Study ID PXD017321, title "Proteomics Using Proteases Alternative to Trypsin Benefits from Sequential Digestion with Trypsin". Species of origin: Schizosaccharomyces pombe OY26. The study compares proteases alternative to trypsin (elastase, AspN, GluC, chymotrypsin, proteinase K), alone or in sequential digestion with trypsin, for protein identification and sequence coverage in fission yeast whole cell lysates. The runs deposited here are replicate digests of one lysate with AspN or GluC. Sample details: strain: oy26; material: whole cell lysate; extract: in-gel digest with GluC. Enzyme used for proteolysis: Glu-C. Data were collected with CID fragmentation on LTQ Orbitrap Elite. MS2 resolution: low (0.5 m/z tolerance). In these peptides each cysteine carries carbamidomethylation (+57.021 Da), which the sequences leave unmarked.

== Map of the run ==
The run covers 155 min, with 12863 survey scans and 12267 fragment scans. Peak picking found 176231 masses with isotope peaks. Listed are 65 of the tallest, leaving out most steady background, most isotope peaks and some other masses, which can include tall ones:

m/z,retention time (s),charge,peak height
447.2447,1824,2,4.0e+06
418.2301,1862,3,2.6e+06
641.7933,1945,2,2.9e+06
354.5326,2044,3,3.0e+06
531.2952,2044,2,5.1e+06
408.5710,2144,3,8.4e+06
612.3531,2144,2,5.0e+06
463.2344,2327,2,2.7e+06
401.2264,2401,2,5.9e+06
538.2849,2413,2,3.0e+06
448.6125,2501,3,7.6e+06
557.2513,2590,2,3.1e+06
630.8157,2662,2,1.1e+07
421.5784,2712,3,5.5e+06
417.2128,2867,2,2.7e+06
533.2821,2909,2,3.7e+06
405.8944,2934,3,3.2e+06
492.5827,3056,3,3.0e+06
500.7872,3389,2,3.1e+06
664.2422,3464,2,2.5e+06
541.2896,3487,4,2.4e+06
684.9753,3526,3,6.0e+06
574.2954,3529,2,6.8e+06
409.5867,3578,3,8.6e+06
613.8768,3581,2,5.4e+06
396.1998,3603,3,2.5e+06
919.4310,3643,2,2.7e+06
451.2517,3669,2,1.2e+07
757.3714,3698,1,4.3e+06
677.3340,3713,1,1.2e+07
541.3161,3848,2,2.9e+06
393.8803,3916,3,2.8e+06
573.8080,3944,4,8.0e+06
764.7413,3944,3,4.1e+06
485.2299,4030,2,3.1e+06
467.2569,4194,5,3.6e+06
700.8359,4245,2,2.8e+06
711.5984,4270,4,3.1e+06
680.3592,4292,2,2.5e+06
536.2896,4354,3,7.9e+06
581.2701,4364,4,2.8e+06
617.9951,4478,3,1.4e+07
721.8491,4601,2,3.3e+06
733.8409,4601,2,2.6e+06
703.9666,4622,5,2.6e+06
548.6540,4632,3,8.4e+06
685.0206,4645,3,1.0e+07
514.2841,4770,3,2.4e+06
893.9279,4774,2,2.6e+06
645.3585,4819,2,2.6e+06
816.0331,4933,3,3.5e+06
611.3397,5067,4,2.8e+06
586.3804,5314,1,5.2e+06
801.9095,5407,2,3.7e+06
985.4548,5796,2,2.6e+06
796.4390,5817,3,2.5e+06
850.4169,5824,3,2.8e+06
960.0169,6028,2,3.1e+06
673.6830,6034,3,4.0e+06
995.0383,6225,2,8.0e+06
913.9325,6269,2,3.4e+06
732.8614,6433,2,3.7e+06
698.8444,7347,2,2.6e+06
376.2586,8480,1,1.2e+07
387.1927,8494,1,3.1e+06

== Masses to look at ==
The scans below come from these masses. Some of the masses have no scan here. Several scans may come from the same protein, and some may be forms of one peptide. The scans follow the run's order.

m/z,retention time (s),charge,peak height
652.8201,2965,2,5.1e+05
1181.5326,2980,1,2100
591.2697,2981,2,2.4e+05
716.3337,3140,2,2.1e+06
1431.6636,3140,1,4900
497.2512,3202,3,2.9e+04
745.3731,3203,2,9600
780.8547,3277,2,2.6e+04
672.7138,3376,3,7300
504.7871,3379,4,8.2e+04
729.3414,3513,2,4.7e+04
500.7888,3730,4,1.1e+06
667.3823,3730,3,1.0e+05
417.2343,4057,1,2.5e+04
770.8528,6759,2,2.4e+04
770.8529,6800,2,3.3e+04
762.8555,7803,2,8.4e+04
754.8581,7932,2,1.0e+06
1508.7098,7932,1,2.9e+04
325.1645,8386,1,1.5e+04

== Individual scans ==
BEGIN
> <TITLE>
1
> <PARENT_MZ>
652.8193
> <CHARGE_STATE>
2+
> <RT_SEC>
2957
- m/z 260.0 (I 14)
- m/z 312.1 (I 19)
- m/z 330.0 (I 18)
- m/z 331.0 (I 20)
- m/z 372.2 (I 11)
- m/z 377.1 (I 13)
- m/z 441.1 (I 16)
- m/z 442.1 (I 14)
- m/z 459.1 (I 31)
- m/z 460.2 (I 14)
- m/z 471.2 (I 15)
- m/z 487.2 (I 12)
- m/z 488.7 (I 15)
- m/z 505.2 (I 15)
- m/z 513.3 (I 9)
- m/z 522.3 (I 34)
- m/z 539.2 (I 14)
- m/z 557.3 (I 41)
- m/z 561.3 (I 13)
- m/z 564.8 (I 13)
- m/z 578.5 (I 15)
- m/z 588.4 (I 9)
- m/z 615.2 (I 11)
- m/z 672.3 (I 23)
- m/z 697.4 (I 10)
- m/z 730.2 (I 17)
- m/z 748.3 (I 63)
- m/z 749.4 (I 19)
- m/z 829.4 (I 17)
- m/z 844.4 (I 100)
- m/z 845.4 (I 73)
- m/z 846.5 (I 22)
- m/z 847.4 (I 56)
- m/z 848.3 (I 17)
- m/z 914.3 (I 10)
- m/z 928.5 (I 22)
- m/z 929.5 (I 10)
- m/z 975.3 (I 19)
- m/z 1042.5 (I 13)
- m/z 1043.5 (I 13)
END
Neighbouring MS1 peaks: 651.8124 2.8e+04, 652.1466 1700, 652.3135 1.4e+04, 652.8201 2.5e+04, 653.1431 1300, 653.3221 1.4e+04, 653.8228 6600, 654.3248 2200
Proposed sequence: SGDAQPADTAKIE selected as M+2 [90%]
Source protein: Nascent polypeptide-associated complex subunit alpha (egd2, P87147)
Assigned peaks:
- b3, 260.0
- b4, 331.0
- y3-NH3, 372.2
- b5-H2O, 441.1
- b5, 459.1
- y10++, 522.3
- b6-NH3, 539.2
- y5, 561.3
- y7-NH3, 730.2
- y8, 844.4
- b10, 914.3
- b11, 1042.5
- y10, 1043.5

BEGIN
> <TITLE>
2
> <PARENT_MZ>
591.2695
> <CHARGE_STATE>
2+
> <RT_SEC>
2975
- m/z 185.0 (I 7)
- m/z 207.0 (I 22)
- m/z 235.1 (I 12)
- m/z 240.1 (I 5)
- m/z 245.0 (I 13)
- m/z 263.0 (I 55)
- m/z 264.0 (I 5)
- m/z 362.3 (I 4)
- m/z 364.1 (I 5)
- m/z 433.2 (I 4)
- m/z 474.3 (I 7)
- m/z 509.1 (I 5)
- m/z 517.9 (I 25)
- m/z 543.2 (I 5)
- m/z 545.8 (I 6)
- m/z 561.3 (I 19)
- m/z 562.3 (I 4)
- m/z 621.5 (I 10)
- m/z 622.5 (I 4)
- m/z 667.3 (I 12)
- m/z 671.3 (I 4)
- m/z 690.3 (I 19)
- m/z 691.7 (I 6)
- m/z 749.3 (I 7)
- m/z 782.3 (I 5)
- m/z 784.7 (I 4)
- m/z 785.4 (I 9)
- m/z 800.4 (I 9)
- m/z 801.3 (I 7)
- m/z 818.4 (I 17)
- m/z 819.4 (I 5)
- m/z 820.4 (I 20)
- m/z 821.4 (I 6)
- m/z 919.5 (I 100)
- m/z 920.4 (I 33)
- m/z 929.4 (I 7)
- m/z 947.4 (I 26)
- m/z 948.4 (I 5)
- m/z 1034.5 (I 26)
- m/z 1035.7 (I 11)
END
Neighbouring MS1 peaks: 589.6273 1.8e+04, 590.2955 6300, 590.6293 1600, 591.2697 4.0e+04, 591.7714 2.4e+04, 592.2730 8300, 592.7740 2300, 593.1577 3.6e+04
Proposed sequence: SFEQEKAVDE [99%]
Source protein: Nascent polypeptide-associated complex subunit alpha (egd2, P87147)
Assigned peaks:
- a2, 207.0
- b2, 235.1
- y2-H2O, 245.0
- y2, 263.0
- y3, 362.3
- b3, 364.1
- y4, 433.2
- b9++, 517.9
- y5-H2O, 543.2
- y5, 561.3
- y5 iso1, 562.3
- y6, 690.3
- b6, 749.3
- y7-H2O, 800.4
- y7, 818.4
- y7 iso1, 819.4
- b7, 820.4
- b7 iso1, 821.4
- b8, 919.5
- b8 iso1, 920.4
- y8-H2O, 929.4
- y8, 947.4
- y8 iso1, 948.4
- b9, 1034.5

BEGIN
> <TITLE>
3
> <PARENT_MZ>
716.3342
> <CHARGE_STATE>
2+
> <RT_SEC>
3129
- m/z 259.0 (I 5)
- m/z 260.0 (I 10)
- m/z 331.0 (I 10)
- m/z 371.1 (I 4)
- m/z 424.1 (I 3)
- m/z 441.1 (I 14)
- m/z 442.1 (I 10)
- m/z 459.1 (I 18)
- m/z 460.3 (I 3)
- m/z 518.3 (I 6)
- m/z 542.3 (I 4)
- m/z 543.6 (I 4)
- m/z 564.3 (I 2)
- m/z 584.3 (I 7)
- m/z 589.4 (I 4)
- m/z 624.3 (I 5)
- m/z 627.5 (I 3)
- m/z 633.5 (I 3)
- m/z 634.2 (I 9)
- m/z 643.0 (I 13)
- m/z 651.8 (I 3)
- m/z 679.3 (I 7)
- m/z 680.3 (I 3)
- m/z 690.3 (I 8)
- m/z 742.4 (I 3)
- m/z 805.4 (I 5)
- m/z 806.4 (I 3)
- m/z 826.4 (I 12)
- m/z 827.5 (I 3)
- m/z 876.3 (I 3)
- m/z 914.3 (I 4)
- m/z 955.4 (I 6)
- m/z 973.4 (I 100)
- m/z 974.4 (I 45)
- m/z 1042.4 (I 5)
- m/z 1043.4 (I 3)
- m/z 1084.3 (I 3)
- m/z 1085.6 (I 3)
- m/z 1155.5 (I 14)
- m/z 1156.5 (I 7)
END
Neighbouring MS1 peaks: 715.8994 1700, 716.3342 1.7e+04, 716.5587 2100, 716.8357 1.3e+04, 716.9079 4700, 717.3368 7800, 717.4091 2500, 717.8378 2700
Proposed sequence: SGDAQPADTAKIEE [99%]
Source protein: Nascent polypeptide-associated complex subunit alpha (egd2, P87147)
Assigned peaks:
- y2-H2O, 259.0
- b3, 260.0
- b4, 331.0
- b5-H2O, 441.1
- b5, 459.1
- b5 iso1, 460.3
- y4, 518.3
- y5, 589.4
- b13++, 643.0
- y6, 690.3
- b8, 742.4
- y7, 805.4
- y7 iso1, 806.4
- b9-NH3, 826.4
- b9-NH3 iso1, 827.5
- y8, 876.3
- b10, 914.3
- y9-H2O, 955.4
- y9, 973.4
- y9 iso1, 974.4
- b11, 1042.4
- b11 iso1, 1043.4
- b12, 1155.5
- b12 iso1, 1156.5

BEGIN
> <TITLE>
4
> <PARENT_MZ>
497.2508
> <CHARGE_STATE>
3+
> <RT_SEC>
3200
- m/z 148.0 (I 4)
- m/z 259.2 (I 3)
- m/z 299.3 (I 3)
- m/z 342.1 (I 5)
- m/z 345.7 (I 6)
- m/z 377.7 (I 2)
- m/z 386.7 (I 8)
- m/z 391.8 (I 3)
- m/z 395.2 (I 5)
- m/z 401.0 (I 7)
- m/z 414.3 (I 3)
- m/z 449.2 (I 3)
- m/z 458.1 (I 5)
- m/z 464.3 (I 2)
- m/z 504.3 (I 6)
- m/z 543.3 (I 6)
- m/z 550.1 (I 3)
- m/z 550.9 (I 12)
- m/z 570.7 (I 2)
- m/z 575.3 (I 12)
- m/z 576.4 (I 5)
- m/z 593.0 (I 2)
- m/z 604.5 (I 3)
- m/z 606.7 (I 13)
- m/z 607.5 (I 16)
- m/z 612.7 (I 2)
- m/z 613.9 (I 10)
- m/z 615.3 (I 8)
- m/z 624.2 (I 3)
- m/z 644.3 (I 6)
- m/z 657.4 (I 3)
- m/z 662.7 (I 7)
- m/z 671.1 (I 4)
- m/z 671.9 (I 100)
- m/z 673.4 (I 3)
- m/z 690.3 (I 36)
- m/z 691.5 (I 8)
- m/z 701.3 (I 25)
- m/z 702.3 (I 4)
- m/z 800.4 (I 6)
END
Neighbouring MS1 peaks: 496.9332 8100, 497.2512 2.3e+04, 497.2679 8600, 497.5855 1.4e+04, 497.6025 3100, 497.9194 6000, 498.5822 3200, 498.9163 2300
Proposed sequence: KAVDETGVDAKDIE [99%]
Source protein: Nascent polypeptide-associated complex subunit alpha (egd2, P87147)
Assigned peaks:
- y1, 148.0
- b3, 299.3
- y6++, 345.7
- y7-NH3++ or y7-H2O++, 386.7
- y7++, 395.2
- b4, 414.3
- y4, 504.3
- b5, 543.3
- y5, 575.3
- y5 iso1, 576.4
- b12-NH3++ or b12-H2O++, 606.7
- b12++, 615.3
- b6, 644.3
- b13++, 671.9
- y6, 690.3
- y6 iso1, 691.5
- b7, 701.3
- b7 iso1, 702.3
- b8, 800.4

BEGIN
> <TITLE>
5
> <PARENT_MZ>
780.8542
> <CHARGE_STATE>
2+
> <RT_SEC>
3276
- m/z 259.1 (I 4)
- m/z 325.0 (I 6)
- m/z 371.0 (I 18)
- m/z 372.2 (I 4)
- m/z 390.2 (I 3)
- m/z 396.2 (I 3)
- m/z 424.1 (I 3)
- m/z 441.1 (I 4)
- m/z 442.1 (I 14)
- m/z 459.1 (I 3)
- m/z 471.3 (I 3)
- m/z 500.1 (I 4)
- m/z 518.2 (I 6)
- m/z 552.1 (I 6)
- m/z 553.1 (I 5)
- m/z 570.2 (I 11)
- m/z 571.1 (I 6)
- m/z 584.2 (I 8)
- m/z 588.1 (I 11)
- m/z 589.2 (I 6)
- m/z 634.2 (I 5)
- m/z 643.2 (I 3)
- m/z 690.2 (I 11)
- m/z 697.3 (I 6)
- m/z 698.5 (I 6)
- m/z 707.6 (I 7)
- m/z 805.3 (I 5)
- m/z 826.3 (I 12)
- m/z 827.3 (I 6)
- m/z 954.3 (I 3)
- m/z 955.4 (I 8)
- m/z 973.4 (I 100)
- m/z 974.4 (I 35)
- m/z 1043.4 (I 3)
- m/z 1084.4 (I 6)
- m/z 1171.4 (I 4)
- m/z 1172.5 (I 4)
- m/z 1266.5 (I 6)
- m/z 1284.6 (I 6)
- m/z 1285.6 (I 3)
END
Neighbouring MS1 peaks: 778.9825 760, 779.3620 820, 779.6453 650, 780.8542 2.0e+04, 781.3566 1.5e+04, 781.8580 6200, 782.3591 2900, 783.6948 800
Relative to scan 3, the neutral mass is about 129.04 Da heavier. Shared peaks include scan 3's y4, y6, y7 and y9. Moved by the same mass: that scan's b5 to 588.1 (b6 here), b10 to 1043.4 (b11 here), b11 to 1171.4 (b12 here), b12 to 1284.6 (b13 here).
Proposed sequence: ESGDAQPADTAKIEE [99%]
Source protein: Nascent polypeptide-associated complex subunit alpha (egd2, P87147)
Assigned peaks:
- y2-H2O, 259.1
- b4-H2O, 371.0
- y3, 390.2
- b5-H2O, 442.1
- y4-H2O, 500.1
- y4, 518.2
- b6-H2O, 570.2
- b6, 588.1
- y6, 690.2
- y7, 805.3
- b10-H2O, 954.3
- y9-H2O or b10-NH3, 955.4
- y9, 973.4
- y9 iso1, 974.4
- b11, 1043.4
- y10-NH3, 1084.4
- b12, 1171.4
- y11, 1172.5
- b13-H2O, 1266.5
- b13, 1284.6
- b13 iso1, 1285.6

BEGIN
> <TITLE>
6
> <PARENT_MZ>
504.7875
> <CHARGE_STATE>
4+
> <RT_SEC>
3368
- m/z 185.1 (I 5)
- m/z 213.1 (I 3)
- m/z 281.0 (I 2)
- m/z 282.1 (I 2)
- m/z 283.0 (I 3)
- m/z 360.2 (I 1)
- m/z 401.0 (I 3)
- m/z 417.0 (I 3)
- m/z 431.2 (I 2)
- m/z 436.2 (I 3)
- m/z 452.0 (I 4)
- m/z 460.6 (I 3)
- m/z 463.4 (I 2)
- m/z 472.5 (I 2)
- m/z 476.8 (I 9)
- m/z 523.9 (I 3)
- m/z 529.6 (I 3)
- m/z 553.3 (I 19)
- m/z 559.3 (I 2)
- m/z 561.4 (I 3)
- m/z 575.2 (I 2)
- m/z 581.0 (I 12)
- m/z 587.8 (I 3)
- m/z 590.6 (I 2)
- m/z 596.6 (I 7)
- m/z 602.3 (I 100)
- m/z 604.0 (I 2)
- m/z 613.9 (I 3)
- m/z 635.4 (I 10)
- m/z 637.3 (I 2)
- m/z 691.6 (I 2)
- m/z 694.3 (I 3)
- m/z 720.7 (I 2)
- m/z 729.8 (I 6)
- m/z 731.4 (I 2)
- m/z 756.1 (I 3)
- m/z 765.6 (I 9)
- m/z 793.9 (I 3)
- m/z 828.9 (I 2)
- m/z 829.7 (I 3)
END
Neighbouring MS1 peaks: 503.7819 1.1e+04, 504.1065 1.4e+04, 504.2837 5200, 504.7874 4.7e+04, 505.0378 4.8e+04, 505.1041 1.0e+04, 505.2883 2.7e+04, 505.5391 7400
Proposed sequence: LVM[+15.9949]AQANVSRAKAVTALKE [99%]
Source protein: Nascent polypeptide-associated complex subunit alpha (egd2, P87147)
Assigned peaks:
- b2, 213.1
- b3, 360.2
- b4, 431.2
- y16+++, 553.3
- b5, 559.3
- y5, 561.4
- b17+++, 581.0
- y17+++, 602.3
- y14++, 729.8

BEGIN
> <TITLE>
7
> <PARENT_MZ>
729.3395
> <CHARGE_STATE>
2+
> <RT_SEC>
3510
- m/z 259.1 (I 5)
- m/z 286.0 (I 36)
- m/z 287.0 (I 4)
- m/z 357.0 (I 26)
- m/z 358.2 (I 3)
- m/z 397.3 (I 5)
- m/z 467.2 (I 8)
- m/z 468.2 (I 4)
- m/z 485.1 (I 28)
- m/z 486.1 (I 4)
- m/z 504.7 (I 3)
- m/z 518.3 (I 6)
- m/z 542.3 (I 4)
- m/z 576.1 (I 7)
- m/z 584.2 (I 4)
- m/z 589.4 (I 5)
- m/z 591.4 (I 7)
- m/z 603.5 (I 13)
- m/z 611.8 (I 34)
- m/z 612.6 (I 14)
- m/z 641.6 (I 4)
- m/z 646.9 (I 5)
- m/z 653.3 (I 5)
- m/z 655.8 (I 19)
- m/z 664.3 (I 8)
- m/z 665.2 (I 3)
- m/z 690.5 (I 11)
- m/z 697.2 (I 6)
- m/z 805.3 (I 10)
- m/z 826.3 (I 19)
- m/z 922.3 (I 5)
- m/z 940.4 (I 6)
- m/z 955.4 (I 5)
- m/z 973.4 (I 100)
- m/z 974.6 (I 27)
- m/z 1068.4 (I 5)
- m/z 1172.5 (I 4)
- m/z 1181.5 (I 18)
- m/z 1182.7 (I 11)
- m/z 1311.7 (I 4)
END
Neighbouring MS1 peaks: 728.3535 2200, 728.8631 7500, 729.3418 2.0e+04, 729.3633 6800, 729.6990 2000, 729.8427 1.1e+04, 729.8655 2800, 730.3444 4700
Compared with scan 3, this peptide measures about 26.01 Da heavier. The peaks in common include that scan's y4, y5, y6, y7 and y9. Moved by the same mass: that scan's b3 to 286.0, b4 to 357.0, b5 to 485.1, b10 to 940.4, b11 to 1068.4.
Proposed sequence: [+26.0157]-SGDAQPADTAKIEE [85%] or another sequence or form [15%]
Source protein: Nascent polypeptide-associated complex subunit alpha (egd2, P87147)
Assigned peaks:
- y2-H2O, 259.1
- b3, 286.0
- b4, 357.0
- b5-H2O, 467.2
- b5, 485.1
- b5 iso1, 486.1
- y4, 518.3
- y10-H2O++, 542.3
- y5, 589.4
- b7, 653.3
- b13++, 655.8
- y6, 690.5
- y7, 805.3
- b10-H2O, 922.3
- b10, 940.4
- y9-H2O, 955.4
- y9, 973.4
- y9 iso1, 974.6
- b11, 1068.4
- y11, 1172.5
- b12, 1181.5
- b12 iso1, 1182.7

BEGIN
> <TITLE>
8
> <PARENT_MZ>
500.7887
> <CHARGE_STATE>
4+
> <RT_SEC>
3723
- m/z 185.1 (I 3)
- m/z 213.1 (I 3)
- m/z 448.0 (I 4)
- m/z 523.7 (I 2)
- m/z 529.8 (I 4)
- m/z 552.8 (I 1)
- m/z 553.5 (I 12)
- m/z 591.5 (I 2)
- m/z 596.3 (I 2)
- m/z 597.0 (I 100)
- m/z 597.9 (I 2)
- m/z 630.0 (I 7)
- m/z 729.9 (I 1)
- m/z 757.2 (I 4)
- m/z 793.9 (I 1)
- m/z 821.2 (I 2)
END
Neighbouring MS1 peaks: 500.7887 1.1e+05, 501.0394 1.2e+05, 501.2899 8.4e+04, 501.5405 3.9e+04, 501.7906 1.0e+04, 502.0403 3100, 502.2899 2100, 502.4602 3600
Proposed sequence: LVMAQANVSRAKAVTALKE [90%]
Source protein: Nascent polypeptide-associated complex subunit alpha (egd2, P87147)
Assigned peaks:
- a2, 185.1
- b2, 213.1
- b6-H2O, 596.3
- y17+++, 597.0
- y18+++, 630.0

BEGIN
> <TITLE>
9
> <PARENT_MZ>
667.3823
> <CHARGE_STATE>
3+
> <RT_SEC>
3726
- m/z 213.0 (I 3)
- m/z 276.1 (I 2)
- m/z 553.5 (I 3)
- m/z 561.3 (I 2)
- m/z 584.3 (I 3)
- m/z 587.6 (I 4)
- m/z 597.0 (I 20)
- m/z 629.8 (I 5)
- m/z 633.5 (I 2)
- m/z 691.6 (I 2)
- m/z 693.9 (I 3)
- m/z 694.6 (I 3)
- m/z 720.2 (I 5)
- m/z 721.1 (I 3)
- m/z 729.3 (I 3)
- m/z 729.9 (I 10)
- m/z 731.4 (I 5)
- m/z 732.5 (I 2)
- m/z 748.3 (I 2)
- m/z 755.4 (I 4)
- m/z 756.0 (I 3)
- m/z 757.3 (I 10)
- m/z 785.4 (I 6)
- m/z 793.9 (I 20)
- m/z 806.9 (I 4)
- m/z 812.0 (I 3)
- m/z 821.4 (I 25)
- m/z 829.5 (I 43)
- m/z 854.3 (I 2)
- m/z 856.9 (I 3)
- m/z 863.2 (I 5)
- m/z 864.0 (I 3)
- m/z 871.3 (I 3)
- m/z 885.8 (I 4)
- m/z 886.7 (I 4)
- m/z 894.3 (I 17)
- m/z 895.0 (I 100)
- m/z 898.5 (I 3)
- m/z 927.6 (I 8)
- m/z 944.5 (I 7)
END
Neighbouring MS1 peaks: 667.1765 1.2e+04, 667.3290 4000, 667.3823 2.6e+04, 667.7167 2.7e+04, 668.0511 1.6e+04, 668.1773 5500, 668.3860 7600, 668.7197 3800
Relative to scan 6, this peptide measures about 16.00 Da lighter. Recurring here: scan 6's b2, y5 and y14++. Moved by the same mass, divided by the ion's charge: that scan's y17+++ to 597.0.
Proposed sequence: LVMAQANVSRAKAVTALKE [99%]
Source protein: Nascent polypeptide-associated complex subunit alpha (egd2, P87147)
Assigned peaks:
- b2, 213.0
- y2, 276.1
- y5, 561.3
- y11++, 587.6
- y17+++, 597.0
- y13++, 693.9
- y14++, 729.9
- y7, 731.4
- y7 iso1, 732.5
- y15++, 793.9
- y16++, 829.5
- b17++, 863.2
- y17++, 894.3

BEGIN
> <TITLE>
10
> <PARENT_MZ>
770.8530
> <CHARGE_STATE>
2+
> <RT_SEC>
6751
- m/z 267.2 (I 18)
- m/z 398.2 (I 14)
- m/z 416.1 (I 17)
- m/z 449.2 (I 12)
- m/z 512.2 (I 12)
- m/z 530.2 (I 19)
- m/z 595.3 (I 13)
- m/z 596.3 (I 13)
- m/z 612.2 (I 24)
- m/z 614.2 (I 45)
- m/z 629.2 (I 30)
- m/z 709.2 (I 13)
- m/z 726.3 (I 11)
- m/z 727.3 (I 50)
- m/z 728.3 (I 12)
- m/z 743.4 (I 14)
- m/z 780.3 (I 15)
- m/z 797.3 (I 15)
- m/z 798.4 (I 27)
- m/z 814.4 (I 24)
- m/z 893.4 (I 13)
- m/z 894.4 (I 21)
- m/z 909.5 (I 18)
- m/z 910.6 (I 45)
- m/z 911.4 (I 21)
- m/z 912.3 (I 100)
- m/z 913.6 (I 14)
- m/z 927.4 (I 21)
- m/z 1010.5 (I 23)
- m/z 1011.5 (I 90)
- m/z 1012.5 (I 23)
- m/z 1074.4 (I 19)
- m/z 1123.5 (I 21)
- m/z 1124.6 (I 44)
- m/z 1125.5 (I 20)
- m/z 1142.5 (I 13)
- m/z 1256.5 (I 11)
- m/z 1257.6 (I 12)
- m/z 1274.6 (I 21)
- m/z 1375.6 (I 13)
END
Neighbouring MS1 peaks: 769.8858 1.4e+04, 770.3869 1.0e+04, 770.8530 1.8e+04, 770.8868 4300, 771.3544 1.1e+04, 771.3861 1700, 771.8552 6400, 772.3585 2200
Proposed sequence: NNSDVVNAIM[+15.9949]SLTM[+15.9949] [99%]
Source protein: Nascent polypeptide-associated complex subunit alpha (egd2, P87147)
Assigned peaks:
- y2, 267.2
- y4-H2O, 449.2
- b5-H2O, 512.2
- b5, 530.2
- b6-NH3, 612.2
- y5, 614.2
- b6, 629.2
- y6-H2O, 709.2
- b7-NH3, 726.3
- y6, 727.3
- y6 iso1, 728.3
- b7, 743.4
- y7-H2O, 780.3
- b8-NH3, 797.3
- y7, 798.4
- b8, 814.4
- y8-H2O, 894.4
- y8, 912.3
- b9, 927.4
- y9, 1011.5
- y9 iso1, 1012.5
- b10, 1074.4
- b12-H2O, 1256.5
- b12-NH3, 1257.6
- b12, 1274.6
- b13, 1375.6

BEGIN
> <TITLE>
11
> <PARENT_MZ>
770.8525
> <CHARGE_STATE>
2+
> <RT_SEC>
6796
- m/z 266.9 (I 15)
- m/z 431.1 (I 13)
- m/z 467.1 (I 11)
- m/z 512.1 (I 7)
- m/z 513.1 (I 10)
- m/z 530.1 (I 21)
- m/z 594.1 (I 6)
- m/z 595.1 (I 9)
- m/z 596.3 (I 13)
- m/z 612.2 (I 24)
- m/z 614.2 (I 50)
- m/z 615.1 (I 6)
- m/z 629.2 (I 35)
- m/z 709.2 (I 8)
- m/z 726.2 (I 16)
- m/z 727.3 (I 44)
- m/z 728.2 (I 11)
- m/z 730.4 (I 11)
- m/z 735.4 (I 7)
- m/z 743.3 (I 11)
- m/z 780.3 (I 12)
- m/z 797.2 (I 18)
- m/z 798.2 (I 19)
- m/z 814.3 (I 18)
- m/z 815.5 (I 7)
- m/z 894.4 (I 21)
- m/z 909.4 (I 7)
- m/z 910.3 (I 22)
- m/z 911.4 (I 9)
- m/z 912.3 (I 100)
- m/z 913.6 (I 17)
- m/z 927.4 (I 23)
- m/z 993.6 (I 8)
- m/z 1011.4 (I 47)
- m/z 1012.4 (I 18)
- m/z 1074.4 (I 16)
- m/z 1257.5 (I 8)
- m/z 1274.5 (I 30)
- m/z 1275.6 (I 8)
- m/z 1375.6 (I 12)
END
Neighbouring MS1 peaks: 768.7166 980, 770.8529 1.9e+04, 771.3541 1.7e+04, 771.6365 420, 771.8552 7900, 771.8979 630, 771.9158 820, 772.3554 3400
The same precursor as scan 10. The peaks in common include that scan's b12, b13, y2, y5, y6, y7, y8 and y9.
Proposed sequence: NNSDVVNAIM[+15.9949]SLTM[+15.9949] [99%]
Source protein: Nascent polypeptide-associated complex subunit alpha (egd2, P87147)
Assigned peaks:
- y2, 266.9
- b4, 431.1
- y4, 467.1
- b5-H2O, 512.1
- b5-NH3, 513.1
- b5, 530.1
- b6-NH3, 612.2
- y5, 614.2
- y5 iso1, 615.1
- b6, 629.2
- y6-H2O, 709.2
- b7-NH3, 726.2
- y6, 727.3
- y6 iso1, 728.2
- b7, 743.3
- y7-H2O, 780.3
- b8-NH3, 797.2
- y7, 798.2
- b8, 814.3
- y8-H2O, 894.4
- b9-H2O, 909.4
- b9-NH3, 910.3
- b9-NH3 iso1, 911.4
- y8, 912.3
- b9, 927.4
- y9, 1011.4
- y9 iso1, 1012.4
- b10, 1074.4
- b12-NH3, 1257.5
- b12, 1274.5
- b12 iso1, 1275.6
- b13, 1375.6

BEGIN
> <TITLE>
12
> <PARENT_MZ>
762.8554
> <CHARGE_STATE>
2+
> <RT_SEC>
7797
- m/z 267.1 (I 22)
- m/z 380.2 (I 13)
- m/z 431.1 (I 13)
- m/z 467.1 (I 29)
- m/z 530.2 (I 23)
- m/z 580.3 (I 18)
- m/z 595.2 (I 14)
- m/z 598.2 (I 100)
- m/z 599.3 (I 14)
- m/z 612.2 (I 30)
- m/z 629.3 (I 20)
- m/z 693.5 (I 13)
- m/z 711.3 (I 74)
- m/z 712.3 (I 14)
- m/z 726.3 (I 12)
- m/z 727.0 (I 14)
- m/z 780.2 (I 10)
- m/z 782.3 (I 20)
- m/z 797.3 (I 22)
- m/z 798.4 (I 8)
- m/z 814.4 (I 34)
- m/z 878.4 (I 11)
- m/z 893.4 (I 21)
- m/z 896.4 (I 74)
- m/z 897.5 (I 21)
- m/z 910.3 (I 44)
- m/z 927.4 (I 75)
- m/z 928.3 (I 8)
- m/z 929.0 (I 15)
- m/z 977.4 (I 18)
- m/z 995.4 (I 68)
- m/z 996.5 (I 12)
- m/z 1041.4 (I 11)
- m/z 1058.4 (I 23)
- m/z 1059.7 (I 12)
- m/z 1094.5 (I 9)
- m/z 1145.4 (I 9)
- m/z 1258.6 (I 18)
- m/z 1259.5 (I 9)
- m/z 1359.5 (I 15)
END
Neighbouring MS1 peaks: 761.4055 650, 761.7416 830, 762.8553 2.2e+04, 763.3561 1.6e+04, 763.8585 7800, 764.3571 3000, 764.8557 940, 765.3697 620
Relative to scan 11, this peptide measures about 15.99 Da lighter. The peaks in common include that scan's b4, b5, b6, b8, b9, y2 and y4. Shifted by that mass: that scan's b10 to 1058.4, b12 to 1258.6, b13 to 1359.5, y5 to 598.2, y6 to 711.3.
Proposed sequence: NNSDVVNAIMSLTM[+15.9949] [99%]
Source protein: Nascent polypeptide-associated complex subunit alpha (egd2, P87147)
Assigned peaks:
- y2, 267.1
- y3, 380.2
- b4, 431.1
- y4, 467.1
- b5, 530.2
- y5-H2O, 580.3
- y5, 598.2
- y5 iso1, 599.3
- b6-NH3, 612.2
- b6, 629.3
- y6, 711.3
- y6 iso1, 712.3
- b7-NH3, 726.3
- y7, 782.3
- b8-NH3, 797.3
- b8-NH3 iso1, 798.4
- b8, 814.4
- y8-H2O, 878.4
- y8, 896.4
- y8 iso1, 897.5
- b9-NH3, 910.3
- b9, 927.4
- b9 iso1, 928.3
- y9-H2O, 977.4
- y9, 995.4
- y9 iso1, 996.5
- b10-NH3, 1041.4
- b10, 1058.4
- y10, 1094.5
- b11, 1145.4
- b12, 1258.6
- b12 iso1, 1259.5
- b13, 1359.5

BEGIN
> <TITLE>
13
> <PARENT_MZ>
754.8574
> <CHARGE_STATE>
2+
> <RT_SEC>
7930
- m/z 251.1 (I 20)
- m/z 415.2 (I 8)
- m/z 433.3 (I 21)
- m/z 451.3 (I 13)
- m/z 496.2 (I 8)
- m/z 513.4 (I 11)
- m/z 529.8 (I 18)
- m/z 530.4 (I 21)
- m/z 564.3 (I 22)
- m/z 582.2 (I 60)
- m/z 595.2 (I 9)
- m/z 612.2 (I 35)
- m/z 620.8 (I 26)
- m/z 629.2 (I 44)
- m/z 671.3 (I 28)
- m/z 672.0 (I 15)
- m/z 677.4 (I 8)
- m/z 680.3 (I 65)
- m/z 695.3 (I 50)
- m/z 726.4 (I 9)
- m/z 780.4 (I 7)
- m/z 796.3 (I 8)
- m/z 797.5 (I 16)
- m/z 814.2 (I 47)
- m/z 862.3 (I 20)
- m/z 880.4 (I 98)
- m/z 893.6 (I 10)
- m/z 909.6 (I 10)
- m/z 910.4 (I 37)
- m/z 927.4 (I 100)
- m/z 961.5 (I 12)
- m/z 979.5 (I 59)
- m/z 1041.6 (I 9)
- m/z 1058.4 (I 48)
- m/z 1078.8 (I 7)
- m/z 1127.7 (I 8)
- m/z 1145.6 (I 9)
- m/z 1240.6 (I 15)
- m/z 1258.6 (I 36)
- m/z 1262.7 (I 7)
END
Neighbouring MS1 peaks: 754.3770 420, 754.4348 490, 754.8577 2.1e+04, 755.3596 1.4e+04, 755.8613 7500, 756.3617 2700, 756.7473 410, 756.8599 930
Against scan 12, the neutral mass is about 16.00 Da lighter. Shared peaks include scan 12's b6, b8, b9, b10 and b12. Shifted by that mass: scan 12's y2 to 251.1, y4 to 451.3, y5 to 582.2, y6 to 695.3, y8 to 880.4.
Proposed sequence: NNSDVVNAIMSLTM [99%]
Source protein: Nascent polypeptide-associated complex subunit alpha (egd2, P87147)
Assigned peaks:
- y2, 251.1
- y4, 451.3
- y5, 582.2
- b6-NH3, 612.2
- b6, 629.2
- y6-H2O, 677.4
- y6, 695.3
- b8-H2O, 796.3
- b8, 814.2
- y8-H2O, 862.3
- y8, 880.4
- b9-NH3, 910.4
- b9, 927.4
- y9-H2O, 961.5
- y9, 979.5
- b10, 1058.4
- b11-H2O, 1127.7
- b12-H2O, 1240.6
- b12, 1258.6
- y12-H2O, 1262.7

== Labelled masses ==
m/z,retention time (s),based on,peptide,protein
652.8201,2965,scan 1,SGDAQPADTAKIE selected as M+2,egd2
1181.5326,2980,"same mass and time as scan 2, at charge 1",SFEQEKAVDE,egd2
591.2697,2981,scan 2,SFEQEKAVDE,egd2
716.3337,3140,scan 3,SGDAQPADTAKIEE,egd2
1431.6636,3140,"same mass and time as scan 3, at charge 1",SGDAQPADTAKIEE,egd2
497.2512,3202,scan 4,KAVDETGVDAKDIE,egd2
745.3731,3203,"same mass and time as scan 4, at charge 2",KAVDETGVDAKDIE,egd2
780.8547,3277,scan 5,ESGDAQPADTAKIEE,egd2
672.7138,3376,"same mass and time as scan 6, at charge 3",LVM[+15.9949]AQANVSRAKAVTALKE,egd2
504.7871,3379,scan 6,LVM[+15.9949]AQANVSRAKAVTALKE,egd2
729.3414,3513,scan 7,[+26.0157]-SGDAQPADTAKIEE,egd2
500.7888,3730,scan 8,LVMAQANVSRAKAVTALKE,egd2
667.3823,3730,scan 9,LVMAQANVSRAKAVTALKE,egd2
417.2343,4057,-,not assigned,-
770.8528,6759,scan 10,NNSDVVNAIM[+15.9949]SLTM[+15.9949],egd2
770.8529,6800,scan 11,NNSDVVNAIM[+15.9949]SLTM[+15.9949],egd2
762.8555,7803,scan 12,NNSDVVNAIMSLTM[+15.9949],egd2
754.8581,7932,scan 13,NNSDVVNAIMSLTM,egd2
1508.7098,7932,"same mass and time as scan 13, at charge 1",NNSDVVNAIMSLTM,egd2
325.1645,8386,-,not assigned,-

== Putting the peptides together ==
- Scans 1, 2, 3, 4, 5, 6, 7, 8, 9, 10, 11, 12 and 13: 7 peptides of Nascent polypeptide-associated complex subunit alpha (egd2, P87147). These scans cover residues 107-173 of its 173 residues.